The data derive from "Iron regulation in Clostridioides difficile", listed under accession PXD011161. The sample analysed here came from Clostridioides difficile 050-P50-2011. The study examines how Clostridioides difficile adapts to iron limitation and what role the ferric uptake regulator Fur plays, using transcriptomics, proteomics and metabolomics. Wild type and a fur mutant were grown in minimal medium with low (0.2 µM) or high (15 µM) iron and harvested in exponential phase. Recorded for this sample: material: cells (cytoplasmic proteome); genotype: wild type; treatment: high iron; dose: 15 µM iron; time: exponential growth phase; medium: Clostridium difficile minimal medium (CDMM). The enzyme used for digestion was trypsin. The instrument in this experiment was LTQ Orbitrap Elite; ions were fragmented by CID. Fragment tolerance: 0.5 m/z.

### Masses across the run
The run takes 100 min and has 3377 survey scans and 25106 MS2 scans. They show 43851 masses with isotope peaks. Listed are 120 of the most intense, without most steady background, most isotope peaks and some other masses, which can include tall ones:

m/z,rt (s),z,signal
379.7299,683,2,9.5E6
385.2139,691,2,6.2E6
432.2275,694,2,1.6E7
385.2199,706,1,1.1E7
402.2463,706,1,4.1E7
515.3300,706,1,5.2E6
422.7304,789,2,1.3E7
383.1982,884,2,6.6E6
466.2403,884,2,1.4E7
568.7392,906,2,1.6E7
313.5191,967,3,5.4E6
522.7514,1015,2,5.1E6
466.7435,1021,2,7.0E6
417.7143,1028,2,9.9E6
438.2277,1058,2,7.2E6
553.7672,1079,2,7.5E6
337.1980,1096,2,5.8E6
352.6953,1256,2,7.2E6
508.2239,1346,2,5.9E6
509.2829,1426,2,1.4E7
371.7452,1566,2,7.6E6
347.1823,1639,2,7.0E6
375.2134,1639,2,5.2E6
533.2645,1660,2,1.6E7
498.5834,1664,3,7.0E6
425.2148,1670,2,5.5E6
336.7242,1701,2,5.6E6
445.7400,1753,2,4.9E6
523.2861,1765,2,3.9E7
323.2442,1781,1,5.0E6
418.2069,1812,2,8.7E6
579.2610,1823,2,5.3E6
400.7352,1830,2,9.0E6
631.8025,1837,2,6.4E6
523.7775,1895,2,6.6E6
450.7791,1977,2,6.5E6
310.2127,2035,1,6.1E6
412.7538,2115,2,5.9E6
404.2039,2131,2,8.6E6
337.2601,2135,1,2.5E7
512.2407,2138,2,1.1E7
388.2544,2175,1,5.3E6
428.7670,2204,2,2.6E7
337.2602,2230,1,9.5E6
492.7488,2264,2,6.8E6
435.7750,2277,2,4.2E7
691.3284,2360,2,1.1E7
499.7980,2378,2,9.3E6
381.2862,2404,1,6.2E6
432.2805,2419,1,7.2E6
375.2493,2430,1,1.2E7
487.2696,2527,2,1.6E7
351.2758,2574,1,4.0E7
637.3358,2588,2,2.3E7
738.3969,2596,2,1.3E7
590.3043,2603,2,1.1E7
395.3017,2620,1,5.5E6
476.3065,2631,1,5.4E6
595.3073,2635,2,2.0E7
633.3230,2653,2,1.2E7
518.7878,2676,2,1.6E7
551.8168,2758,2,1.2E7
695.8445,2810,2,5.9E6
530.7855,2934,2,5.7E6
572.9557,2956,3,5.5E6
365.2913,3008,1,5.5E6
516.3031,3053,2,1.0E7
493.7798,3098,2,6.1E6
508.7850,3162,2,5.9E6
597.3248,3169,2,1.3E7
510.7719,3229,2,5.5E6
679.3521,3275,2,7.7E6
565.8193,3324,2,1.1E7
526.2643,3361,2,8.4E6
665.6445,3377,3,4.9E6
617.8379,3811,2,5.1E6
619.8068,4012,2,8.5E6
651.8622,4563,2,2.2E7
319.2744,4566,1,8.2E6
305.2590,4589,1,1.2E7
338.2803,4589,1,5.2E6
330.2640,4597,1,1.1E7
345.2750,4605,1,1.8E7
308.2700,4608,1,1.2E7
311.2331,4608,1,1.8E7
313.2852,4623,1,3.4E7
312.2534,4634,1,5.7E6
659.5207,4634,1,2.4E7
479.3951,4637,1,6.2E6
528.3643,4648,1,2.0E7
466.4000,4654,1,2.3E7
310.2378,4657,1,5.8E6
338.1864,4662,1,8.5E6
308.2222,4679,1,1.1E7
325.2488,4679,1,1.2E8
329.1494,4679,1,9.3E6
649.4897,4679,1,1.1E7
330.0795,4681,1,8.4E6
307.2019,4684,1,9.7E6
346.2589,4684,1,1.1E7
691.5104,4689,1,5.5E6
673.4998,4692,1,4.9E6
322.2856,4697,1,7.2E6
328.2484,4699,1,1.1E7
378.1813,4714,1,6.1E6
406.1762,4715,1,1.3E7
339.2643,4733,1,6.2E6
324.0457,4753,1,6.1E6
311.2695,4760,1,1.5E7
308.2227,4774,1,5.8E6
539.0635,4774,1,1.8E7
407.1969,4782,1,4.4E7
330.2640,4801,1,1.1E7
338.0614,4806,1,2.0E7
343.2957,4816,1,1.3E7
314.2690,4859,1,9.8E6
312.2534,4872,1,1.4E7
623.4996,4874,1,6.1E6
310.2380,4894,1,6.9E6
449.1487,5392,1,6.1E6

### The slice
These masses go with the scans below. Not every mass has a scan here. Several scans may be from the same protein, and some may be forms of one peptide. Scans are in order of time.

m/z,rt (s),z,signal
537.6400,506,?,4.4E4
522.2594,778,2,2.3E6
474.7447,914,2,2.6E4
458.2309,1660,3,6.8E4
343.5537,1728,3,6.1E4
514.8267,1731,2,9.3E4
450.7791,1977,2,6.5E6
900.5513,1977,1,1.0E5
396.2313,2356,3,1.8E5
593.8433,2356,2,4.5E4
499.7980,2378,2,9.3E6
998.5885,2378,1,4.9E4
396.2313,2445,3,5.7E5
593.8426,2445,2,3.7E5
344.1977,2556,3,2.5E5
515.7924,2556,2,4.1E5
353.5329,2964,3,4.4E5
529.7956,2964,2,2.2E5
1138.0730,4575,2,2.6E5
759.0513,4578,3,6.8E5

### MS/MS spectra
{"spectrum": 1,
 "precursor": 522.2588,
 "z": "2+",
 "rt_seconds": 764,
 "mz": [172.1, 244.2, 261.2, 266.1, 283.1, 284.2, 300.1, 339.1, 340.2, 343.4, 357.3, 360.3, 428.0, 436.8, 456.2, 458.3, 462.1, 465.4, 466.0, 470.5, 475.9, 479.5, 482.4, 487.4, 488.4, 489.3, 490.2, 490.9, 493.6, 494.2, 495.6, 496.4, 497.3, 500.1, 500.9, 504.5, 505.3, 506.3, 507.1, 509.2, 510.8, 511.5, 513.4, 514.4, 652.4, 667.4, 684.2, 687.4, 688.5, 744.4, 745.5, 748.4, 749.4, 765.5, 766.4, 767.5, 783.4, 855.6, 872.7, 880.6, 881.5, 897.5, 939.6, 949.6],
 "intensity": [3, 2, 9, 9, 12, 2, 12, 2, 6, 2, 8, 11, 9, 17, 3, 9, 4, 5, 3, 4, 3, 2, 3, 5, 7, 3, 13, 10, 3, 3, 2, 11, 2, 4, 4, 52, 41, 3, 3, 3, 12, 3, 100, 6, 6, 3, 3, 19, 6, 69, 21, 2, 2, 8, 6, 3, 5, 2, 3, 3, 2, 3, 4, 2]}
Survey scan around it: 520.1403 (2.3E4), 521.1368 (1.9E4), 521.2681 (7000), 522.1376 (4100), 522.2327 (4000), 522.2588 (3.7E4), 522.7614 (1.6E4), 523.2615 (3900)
Best hit: NGQGPTEVNK
Certainty: 99%
Not ruled out: n/a
Peak assignments: b2 172.1, y2-NH3 244.2, y2 261.2, b3-NH3 283.1, b3 300.1, b4-H2O 339.1, b4-NH3 340.2, b4 357.3, y3 360.3, y8-H2O²⁺ 428.0, y8²⁺ 436.8, y4 489.3, precursor-H2O²⁺ 513.4, b7-NH3 667.4, y6 687.4, y6 iso1 688.5, y7 744.4, y7 iso1 745.5, b8-H2O 765.5, b8 783.4, b9 897.5

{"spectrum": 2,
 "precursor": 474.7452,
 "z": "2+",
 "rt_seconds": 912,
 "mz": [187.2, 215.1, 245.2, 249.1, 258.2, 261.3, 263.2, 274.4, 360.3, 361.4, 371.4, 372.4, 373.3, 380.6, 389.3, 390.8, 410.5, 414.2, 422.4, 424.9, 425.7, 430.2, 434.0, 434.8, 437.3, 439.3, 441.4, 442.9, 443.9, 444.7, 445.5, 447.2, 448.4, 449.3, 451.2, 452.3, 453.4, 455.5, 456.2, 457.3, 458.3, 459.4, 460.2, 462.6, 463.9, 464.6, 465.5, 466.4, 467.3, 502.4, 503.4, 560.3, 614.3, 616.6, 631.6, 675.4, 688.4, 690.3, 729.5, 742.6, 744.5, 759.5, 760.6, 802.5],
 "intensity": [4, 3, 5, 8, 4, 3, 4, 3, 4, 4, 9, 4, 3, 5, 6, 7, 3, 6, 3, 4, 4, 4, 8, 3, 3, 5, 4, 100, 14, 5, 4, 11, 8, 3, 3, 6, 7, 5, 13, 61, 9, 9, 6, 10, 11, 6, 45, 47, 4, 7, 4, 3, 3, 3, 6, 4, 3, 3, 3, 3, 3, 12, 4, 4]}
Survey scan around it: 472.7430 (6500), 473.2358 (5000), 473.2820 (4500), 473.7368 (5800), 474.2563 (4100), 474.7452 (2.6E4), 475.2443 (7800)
Best hit: [Acetyl]-M[Oxidation]QEIKNK
Certainty: 99%
Not ruled out: n/a
Peak assignments: y2 261.3, y3-H2O or y6-H2O²⁺ 371.4, y3 389.3, b3-NH3 430.2, b3 447.2, precursor-H2O²⁺ 465.5, y4 502.4, b4 560.3, b5 688.4, y6 759.5, y6 iso1 760.6, b6 802.5

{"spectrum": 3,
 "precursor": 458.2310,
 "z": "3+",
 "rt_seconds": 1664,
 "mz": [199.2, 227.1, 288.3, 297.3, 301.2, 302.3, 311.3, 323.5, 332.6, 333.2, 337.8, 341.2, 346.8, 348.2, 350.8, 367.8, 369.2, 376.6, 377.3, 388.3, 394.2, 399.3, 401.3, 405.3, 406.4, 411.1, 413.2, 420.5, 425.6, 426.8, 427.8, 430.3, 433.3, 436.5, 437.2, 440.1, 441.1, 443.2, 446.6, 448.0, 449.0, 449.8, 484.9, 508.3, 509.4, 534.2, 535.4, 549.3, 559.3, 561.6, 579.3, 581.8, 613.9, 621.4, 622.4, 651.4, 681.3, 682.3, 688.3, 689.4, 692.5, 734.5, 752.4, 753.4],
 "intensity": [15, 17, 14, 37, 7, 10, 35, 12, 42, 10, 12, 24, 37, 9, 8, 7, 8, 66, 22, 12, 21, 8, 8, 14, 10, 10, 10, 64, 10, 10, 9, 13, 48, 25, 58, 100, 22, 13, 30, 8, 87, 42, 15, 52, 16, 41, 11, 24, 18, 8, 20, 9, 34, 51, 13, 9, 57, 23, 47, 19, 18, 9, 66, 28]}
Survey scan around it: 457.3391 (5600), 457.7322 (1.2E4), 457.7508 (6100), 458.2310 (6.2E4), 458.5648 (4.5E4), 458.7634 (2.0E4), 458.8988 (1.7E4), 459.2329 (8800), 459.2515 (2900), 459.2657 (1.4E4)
Best hit: IHGTVLAM[Oxidation]EEEK
Certainty: 99%
Not ruled out: n/a
Peak assignments: b6-H2O²⁺ 302.3, b6²⁺ 311.3, b7²⁺ 346.8, y6-H2O²⁺ 367.8, y6²⁺ 376.6, y3 405.3, b8²⁺ 420.5, y7²⁺ 433.3, b9²⁺ 484.9, b5 508.3, b5 iso1 509.4, y4 534.2, y4 iso1 535.4, b10²⁺ 549.3, b11²⁺ 613.9, b6 621.4, b6 iso1 622.4, y5 681.3, y5 iso1 682.3, y6 752.4, y6 iso1 753.4

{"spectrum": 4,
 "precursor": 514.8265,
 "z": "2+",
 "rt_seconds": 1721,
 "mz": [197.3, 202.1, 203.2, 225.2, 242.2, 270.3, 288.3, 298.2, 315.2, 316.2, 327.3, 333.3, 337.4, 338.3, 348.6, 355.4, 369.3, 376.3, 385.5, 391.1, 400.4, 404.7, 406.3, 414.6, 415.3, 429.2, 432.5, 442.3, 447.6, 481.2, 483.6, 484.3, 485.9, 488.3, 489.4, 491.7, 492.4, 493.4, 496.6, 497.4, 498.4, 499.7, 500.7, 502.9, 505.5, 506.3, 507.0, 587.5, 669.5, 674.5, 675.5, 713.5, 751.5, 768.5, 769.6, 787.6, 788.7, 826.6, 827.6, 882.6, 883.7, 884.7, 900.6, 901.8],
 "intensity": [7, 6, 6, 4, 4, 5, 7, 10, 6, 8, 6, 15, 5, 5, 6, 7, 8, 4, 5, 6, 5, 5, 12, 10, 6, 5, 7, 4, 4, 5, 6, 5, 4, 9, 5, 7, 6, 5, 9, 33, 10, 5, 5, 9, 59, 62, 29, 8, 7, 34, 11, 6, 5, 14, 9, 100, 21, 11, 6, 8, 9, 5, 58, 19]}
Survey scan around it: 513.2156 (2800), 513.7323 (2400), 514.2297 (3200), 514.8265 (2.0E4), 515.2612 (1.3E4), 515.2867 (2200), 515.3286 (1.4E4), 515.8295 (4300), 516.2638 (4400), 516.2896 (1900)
Best hit: KILSGGIVNK
Certainty: 99%
Not ruled out: n/a
Peak assignments: b2-NH3 225.2, b2 242.2, a3 327.3, b3-H2O 337.4, b3-NH3 338.3, b3 355.4, b4 442.3, precursor-H2O²⁺ 505.5, y6 587.5, b7 669.5, y7 674.5, y7 iso1 675.5, b8-NH3 751.5, b8 768.5, y8 787.6, y8 iso1 788.7, b9 882.6, y9-NH3 883.7, y9-NH3 iso1 884.7, y9 900.6, y9 iso1 901.8

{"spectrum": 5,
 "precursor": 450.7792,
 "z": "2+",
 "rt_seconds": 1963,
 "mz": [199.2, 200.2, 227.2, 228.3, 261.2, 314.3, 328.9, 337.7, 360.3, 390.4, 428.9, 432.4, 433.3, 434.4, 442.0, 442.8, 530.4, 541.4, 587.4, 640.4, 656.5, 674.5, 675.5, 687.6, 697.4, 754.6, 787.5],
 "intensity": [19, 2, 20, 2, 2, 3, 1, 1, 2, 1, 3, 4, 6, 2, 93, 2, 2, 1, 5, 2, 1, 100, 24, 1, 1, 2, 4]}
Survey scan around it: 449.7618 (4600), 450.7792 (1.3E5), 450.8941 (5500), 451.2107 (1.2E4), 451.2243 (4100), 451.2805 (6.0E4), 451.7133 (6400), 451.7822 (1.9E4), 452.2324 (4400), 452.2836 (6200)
Relative to scan 4, the neutral mass is about 128.09 Da lighter. Recurring here: that scan's y6, y7 and y8. Shifted by that mass: scan 4's b3 to 227.2 (b2 here), b4 to 314.3 (b3 here), b7 to 541.4 (b6 here), b8 to 640.4 (b7 here), b9 to 754.6 (b8 here).
Best hit: ILSGGIVNK
Certainty: 99%
Not ruled out: n/a
Peak assignments: a2 199.2, b2 227.2, y2 261.2, b3 314.3, y3 360.3, precursor-H2O²⁺ 442.0, b6 541.4, y6 587.4, b7 640.4, y7 674.5, y7 iso1 675.5, b8 754.6, y8 787.5

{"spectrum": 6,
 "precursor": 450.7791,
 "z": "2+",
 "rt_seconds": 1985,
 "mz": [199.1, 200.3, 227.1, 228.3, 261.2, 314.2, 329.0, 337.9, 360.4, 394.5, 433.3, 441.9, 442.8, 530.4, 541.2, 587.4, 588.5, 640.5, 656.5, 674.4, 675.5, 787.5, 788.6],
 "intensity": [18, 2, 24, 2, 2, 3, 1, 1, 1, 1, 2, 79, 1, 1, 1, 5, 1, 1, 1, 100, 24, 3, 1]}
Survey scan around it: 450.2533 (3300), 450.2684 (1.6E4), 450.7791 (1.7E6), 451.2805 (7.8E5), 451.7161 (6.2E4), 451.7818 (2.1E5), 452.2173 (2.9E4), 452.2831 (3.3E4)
Same precursor as scan 5 and at about the same time. The peaks in common include scan 5's b2, b3, y2, y6, y7 and y8.
Best hit: ILSGGIVNK
Certainty: 99%
Not ruled out: n/a
Peak assignments: a2 199.1, b2 227.1, y2 261.2, b3 314.2, precursor-H2O²⁺ 441.9, y6 587.4, y6 iso1 588.5, y7 674.4, y7 iso1 675.5, y8 787.5, y8 iso1 788.6

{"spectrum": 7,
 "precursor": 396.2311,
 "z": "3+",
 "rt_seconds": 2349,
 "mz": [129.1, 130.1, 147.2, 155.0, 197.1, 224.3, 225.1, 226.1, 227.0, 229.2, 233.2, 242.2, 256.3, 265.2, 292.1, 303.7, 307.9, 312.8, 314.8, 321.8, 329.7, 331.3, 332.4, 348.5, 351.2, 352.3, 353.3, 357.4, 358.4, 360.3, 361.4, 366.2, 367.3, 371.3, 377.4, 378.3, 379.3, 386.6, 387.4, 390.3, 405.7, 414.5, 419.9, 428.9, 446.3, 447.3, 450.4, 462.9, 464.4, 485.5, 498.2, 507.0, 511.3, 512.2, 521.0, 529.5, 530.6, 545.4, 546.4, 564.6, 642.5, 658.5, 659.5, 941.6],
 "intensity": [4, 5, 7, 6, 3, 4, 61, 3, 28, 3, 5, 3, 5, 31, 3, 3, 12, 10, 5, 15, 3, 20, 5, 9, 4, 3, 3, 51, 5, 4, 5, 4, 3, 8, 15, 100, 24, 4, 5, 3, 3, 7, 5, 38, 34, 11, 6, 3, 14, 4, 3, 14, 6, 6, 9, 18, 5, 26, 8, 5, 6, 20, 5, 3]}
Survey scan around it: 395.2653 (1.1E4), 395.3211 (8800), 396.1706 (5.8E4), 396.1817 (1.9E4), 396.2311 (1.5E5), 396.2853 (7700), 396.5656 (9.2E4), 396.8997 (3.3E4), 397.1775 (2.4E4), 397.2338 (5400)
Best hit: RKEDLVDALK
Certainty: 99%
Not ruled out: n/a
Peak assignments: y1-NH3 130.1, y1 147.2, b4²⁺ 265.2, b5-H2O²⁺ 312.8, b5²⁺ 321.8, y6²⁺ 329.7, y3 331.3, b6²⁺ 371.3, y7-H2O²⁺ 378.3, y7²⁺ 387.4, b7²⁺ 428.9, y4 446.3, y4 iso1 447.3, b8²⁺ 464.4, y9-H2O²⁺ 507.0, b4-H2O 511.3, b9²⁺ 521.0, y5 545.4, y5 iso1 546.4, b5 642.5, y6 658.5, y6 iso1 659.5

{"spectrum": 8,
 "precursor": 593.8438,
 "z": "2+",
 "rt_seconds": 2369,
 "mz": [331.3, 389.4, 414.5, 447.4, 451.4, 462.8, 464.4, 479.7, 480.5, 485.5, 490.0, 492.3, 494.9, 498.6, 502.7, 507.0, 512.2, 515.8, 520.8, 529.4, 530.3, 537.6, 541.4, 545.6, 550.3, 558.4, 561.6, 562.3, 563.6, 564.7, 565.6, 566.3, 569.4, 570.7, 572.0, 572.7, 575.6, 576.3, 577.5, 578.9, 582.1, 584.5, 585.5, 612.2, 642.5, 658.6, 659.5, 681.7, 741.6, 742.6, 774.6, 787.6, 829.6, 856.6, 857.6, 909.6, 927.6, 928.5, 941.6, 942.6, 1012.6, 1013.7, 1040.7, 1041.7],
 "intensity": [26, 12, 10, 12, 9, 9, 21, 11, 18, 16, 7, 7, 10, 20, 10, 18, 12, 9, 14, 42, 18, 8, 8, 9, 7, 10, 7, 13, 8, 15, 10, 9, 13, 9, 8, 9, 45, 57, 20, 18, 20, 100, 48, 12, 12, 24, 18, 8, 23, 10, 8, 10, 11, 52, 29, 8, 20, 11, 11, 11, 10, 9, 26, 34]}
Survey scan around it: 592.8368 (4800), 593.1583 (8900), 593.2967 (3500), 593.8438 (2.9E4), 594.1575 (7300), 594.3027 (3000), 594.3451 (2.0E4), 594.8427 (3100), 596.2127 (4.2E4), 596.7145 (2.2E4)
Same neutral mass as scan 7, in a different charge state and at about the same time. The peaks in common include scan 7's b5, y3, y5 and y6.
Best hit: RKEDLVDALK
Certainty: 99%
Not ruled out: n/a
Peak assignments: y3 331.3, b3 414.5, b4 529.4, b4 iso1 530.3, y5 545.6, precursor-H2O²⁺ 584.5, b5 642.5, y6 658.6, b7 856.6, b7 iso1 857.6, b8-H2O 909.6, b8 927.6, b8 iso1 928.5, b9 1040.7

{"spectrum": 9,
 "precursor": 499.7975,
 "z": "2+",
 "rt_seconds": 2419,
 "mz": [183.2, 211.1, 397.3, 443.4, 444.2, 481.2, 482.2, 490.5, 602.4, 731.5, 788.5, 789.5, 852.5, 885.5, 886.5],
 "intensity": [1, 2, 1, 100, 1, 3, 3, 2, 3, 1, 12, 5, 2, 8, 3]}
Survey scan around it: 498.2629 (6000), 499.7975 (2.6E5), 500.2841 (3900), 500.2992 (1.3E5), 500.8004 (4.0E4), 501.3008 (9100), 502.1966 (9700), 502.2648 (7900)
Best hit: IPGEVISGVK
Certainty: 99%
Not ruled out: n/a
Peak assignments: a2 183.2, b4 397.3, y9²⁺ 443.4, y6 602.4, y8 788.5, y8 iso1 789.5, b9 852.5, y9 885.5, y9 iso1 886.5

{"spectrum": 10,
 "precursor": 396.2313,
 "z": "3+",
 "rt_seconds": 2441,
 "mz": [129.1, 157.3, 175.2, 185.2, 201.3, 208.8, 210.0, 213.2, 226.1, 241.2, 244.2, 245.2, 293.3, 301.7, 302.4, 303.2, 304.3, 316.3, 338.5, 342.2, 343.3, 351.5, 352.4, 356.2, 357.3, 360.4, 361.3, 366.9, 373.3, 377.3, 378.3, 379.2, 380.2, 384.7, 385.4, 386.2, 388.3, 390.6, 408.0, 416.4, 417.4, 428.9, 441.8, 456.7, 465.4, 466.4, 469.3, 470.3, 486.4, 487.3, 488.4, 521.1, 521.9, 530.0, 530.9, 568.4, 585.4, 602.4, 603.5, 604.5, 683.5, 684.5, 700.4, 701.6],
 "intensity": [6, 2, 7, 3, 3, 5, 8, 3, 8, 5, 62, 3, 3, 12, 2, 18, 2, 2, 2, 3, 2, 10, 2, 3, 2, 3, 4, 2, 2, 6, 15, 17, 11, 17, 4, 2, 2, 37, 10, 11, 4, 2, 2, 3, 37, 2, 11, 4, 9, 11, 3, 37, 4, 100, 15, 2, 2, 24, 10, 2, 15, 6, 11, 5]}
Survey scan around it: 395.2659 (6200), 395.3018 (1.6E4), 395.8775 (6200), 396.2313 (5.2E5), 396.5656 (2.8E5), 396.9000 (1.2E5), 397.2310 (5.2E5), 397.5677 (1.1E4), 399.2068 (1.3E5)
Best hit: KEDLVDALKR
Certainty: 99%
Not ruled out: n/a
Peak assignments: y1 175.2, y5²⁺ 301.7, y2 303.2, y6²⁺ 351.5, b3-NH3 356.2, precursor-H2O³⁺ 390.6, y7²⁺ 408.0, y3 416.4, y8²⁺ 465.4, y4-H2O or b4-NH3 469.3, b4 486.4, y4 487.3, y4 iso1 488.4, y9-H2O²⁺ 521.1, y9²⁺ 530.0, b5 585.4, y5 602.4, y5 iso1 603.5, b6 700.4

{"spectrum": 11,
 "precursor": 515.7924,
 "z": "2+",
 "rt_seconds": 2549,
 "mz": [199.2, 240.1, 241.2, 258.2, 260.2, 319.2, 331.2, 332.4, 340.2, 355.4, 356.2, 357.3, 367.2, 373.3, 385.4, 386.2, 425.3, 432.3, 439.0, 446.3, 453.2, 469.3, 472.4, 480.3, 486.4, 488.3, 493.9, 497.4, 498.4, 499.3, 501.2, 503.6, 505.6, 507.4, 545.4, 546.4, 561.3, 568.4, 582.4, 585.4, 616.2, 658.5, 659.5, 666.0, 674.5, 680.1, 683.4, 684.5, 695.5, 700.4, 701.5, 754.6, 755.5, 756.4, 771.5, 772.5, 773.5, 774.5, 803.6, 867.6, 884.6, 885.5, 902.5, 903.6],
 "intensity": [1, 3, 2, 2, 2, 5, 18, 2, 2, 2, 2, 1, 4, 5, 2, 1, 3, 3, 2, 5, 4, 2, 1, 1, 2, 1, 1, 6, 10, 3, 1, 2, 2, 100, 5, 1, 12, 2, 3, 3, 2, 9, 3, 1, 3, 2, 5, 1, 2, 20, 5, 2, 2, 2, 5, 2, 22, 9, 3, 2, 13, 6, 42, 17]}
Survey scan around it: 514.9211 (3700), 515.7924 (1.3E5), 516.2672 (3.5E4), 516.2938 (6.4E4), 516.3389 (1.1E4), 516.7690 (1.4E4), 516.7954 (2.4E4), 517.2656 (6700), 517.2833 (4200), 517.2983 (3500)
Relative to scan 7, this peptide measures about 156.10 Da lighter. Recurring here: that scan's y3, y4, y5 and y6.
Best hit: KEDLVDALK
Certainty: 99%
Not ruled out: n/a
Peak assignments: b2-H2O 240.1, y2 260.2, y3 331.2, b3 373.3, y4 446.3, y5 545.4, y5 iso1 546.4, b5 585.4, y6 658.5, y6 iso1 659.5, b6-NH3 683.4, b6-NH3 iso1 684.5, b6 700.4, b6 iso1 701.5, b7-NH3 754.6, b7 771.5, b7 iso1 772.5, y7 773.5, y7 iso1 774.5, b8-NH3 867.6, b8 884.6, y8 902.5, y8 iso1 903.6

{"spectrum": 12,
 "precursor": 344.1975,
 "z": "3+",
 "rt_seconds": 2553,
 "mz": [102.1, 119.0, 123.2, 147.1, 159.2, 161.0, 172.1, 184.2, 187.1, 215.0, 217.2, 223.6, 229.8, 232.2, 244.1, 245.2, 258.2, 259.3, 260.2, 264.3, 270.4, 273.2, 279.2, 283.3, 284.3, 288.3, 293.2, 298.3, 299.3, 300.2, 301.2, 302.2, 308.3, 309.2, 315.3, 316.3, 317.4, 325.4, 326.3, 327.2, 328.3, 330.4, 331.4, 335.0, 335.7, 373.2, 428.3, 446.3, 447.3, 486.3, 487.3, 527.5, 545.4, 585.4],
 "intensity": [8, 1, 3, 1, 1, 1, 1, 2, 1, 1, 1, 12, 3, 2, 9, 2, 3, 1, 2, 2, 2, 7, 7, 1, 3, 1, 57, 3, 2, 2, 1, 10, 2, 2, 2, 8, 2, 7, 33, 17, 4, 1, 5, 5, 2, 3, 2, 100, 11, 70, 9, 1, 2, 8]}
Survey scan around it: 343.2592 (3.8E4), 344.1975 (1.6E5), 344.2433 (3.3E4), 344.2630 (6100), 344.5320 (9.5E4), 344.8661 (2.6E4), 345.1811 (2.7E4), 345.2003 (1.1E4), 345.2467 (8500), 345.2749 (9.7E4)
Same neutral mass as scan 11, at another charge and at about the same time. Recurring here: scan 11's b3, b5, y2, y3, y4 and y5.
Best hit: KEDLVDALK
Certainty: 99%
Not ruled out: n/a
Peak assignments: y4²⁺ 223.6, b4²⁺ 244.1, b2 258.2, y2 260.2, y5²⁺ 273.2, b5²⁺ 293.2, y3 331.4, b3 373.2, y4 446.3, y4 iso1 447.3, b4 486.3, b4 iso1 487.3, y5 545.4, b5 585.4

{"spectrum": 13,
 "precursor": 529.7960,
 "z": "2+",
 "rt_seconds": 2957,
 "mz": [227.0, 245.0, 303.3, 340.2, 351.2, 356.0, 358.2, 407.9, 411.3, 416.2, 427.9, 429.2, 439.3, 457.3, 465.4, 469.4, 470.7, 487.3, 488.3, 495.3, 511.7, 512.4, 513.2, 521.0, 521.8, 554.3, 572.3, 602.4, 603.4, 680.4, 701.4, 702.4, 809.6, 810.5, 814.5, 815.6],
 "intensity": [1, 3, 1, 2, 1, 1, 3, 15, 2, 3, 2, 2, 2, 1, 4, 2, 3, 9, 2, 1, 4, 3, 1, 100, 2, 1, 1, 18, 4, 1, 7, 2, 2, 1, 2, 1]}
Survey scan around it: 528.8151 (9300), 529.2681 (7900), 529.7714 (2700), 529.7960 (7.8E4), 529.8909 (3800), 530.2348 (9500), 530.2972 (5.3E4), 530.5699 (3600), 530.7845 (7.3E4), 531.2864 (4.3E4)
Relative to scan 10, the neutral mass is about 128.09 Da lighter. Shared peaks include that scan's y2, y3, y4, y5, y7²⁺ and y8²⁺. Moved by the same mass: scan 10's b4 to 358.2 (b3 here), b5 to 457.3 (b4 here).
Best hit: EDLVDALKR
Certainty: 99%
Not ruled out: n/a
Peak assignments: b2 245.0, y2 303.3, b3 358.2, y7²⁺ 407.9, y3 416.2, b4-H2O 439.3, b4 457.3, y8²⁺ 465.4, y4 487.3, y4 iso1 488.3, precursor-H2O²⁺ 521.0, y5 602.4, y5 iso1 603.4, y6 701.4, y6 iso1 702.4

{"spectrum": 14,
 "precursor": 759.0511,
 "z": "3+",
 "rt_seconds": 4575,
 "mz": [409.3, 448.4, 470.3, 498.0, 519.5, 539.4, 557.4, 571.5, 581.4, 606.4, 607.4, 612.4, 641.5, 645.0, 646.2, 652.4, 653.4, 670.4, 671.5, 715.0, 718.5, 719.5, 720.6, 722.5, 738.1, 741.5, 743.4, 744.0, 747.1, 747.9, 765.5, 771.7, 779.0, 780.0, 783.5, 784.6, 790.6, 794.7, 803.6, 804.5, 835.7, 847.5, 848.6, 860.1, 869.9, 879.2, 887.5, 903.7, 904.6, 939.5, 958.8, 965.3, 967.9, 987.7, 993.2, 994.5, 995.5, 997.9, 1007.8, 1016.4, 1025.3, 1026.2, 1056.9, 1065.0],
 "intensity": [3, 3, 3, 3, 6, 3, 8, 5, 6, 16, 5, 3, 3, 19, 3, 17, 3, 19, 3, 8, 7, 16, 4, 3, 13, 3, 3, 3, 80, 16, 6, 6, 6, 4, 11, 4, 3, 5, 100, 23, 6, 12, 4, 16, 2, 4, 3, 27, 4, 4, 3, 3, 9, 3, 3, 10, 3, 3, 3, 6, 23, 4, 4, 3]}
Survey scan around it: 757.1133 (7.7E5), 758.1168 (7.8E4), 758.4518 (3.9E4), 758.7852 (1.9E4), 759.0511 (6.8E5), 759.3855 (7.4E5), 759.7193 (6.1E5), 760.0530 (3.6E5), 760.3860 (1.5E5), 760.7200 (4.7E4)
Best hit: IIDGASILGM[Oxidation]FM[Dioxidation]MGALSATTVK
Certainty: 40%
Not ruled out: IIDGASILGM[Oxidation]FMM[Dioxidation]GALSATTVK, 40%; IIDGASILGMFM[Dioxidation]M[Oxidation]GALSATTVK, 10%
These differ only in where the modification sits.
Peak assignments (best match): y4 448.4, b5 470.3, y5 519.5, b6 557.4, y6 606.4, y6 iso1 607.4, y12²⁺ 645.0, b7-H2O 652.4, b7-H2O iso1 653.4, b7 670.4, b7 iso1 671.5, y13²⁺ 718.5, y7 719.5, y7 iso1 720.6, y14-H2O²⁺ 738.1, y14²⁺ 747.1, b8-H2O 765.5, b8 783.5, b8 iso1 784.6, y8 790.6, y15²⁺ 803.6, y9 847.5, y9 iso1 848.6, y16²⁺ 860.1, y17²⁺ 903.7, y19²⁺ 967.9, b10 987.7, y20²⁺ 1025.3

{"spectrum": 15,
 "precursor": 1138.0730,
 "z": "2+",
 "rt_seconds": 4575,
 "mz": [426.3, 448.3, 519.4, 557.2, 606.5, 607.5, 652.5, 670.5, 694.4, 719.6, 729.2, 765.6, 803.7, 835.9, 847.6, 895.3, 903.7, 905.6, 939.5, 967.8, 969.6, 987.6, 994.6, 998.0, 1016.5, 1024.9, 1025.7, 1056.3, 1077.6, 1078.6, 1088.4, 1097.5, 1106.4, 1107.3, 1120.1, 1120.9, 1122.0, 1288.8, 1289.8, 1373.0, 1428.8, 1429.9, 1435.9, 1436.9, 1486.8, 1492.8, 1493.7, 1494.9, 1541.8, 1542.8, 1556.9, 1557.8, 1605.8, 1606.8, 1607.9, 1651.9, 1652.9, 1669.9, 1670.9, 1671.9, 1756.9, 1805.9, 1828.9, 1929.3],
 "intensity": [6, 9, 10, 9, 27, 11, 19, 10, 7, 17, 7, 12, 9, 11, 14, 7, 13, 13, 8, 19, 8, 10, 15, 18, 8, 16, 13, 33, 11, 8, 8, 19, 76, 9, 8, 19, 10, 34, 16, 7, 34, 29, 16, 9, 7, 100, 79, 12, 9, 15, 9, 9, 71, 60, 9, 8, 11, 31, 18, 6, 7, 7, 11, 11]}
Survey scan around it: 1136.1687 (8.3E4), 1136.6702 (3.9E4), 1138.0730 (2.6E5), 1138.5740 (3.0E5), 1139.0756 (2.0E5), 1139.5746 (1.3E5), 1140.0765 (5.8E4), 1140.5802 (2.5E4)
Best hit: IIDGASILGM[Oxidation]FM[Dioxidation]MGALSATTVK
Certainty: 50%
Not ruled out: IIDGASILGM[Oxidation]FMM[Dioxidation]GALSATTVK, 35%
These differ only in where the modification sits.
Peak assignments (best match): y4 448.3, y5 519.4, y6 606.5, y6 iso1 607.5, b7-H2O 652.5, b7 670.5, y7 719.6, b8-H2O 765.6, y15²⁺ 803.7, y9 847.6, y17²⁺ 903.7, y19²⁺ 967.8, b10-H2O 969.6, b10 987.6, y12 1288.8, y12 iso1 1289.8, b13 1428.8, b13 iso1 1429.9, y13 1435.9, y13 iso1 1436.9, y14 1492.8, y14 iso1 1493.7, b15 1556.9, b15 iso1 1557.8, y15 1605.8, y15 iso1 1606.8, b16-H2O 1651.9, b16 1669.9, b16 iso1 1670.9, b17 1756.9, y17 1805.9

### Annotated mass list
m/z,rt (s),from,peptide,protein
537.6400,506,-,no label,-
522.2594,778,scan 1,NGQGPTEVNK,PTS system mannose-specific EIID component (A0A031WBE3)
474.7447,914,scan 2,[Acetyl]-M[Oxidation]QEIKNK,PTS system mannose-specific EIID component (A0A031WBE3)
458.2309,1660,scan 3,IHGTVLAM[Oxidation]EEEK,PTS system mannose-specific EIID component (A0A031WBE3)
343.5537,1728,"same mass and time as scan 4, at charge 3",KILSGGIVNK,PTS system mannose-specific EIID component (A0A031WBE3)
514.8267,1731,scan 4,KILSGGIVNK,PTS system mannose-specific EIID component (A0A031WBE3)
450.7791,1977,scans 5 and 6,ILSGGIVNK,PTS system mannose-specific EIID component (A0A031WBE3)
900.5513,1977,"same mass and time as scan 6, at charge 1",ILSGGIVNK,PTS system mannose-specific EIID component (A0A031WBE3)
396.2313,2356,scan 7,RKEDLVDALK,PTS system mannose-specific EIID component (A0A031WBE3)
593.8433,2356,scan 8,RKEDLVDALK,PTS system mannose-specific EIID component (A0A031WBE3)
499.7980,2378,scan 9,IPGEVISGVK,PTS system mannose-specific EIID component (A0A031WBE3)
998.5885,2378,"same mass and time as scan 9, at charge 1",IPGEVISGVK,PTS system mannose-specific EIID component (A0A031WBE3)
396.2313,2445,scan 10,KEDLVDALKR,PTS system mannose-specific EIID component (A0A031WBE3)
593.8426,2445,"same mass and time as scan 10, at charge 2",KEDLVDALKR,PTS system mannose-specific EIID component (A0A031WBE3)
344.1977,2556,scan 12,KEDLVDALK,PTS system mannose-specific EIID component (A0A031WBE3)
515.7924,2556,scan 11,KEDLVDALK,PTS system mannose-specific EIID component (A0A031WBE3)
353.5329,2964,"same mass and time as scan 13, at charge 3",EDLVDALKR,PTS system mannose-specific EIID component (A0A031WBE3)
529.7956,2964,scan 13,EDLVDALKR,PTS system mannose-specific EIID component (A0A031WBE3)
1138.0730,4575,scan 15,IIDGASILGM[Oxidation]FM[Dioxidation]MGALSATTVK (site uncertain),PTS system mannose-specific EIID component (A0A031WBE3)
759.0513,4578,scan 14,IIDGASILGM[Oxidation]FM[Dioxidation]MGALSATTVK (site uncertain),PTS system mannose-specific EIID component (A0A031WBE3)

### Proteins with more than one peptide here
- Scans 1, 2, 3, 4, 5, 6, 7, 8, 9, 10, 11, 12, 13, 14 and 15: 11 peptides of PTS system mannose-specific EIID component (manZ_5, A0A031WBE3). These scans cover residues 1-7, 11-20, 68-78, 93-104, 110-119 and 189-220 of its 287 residues.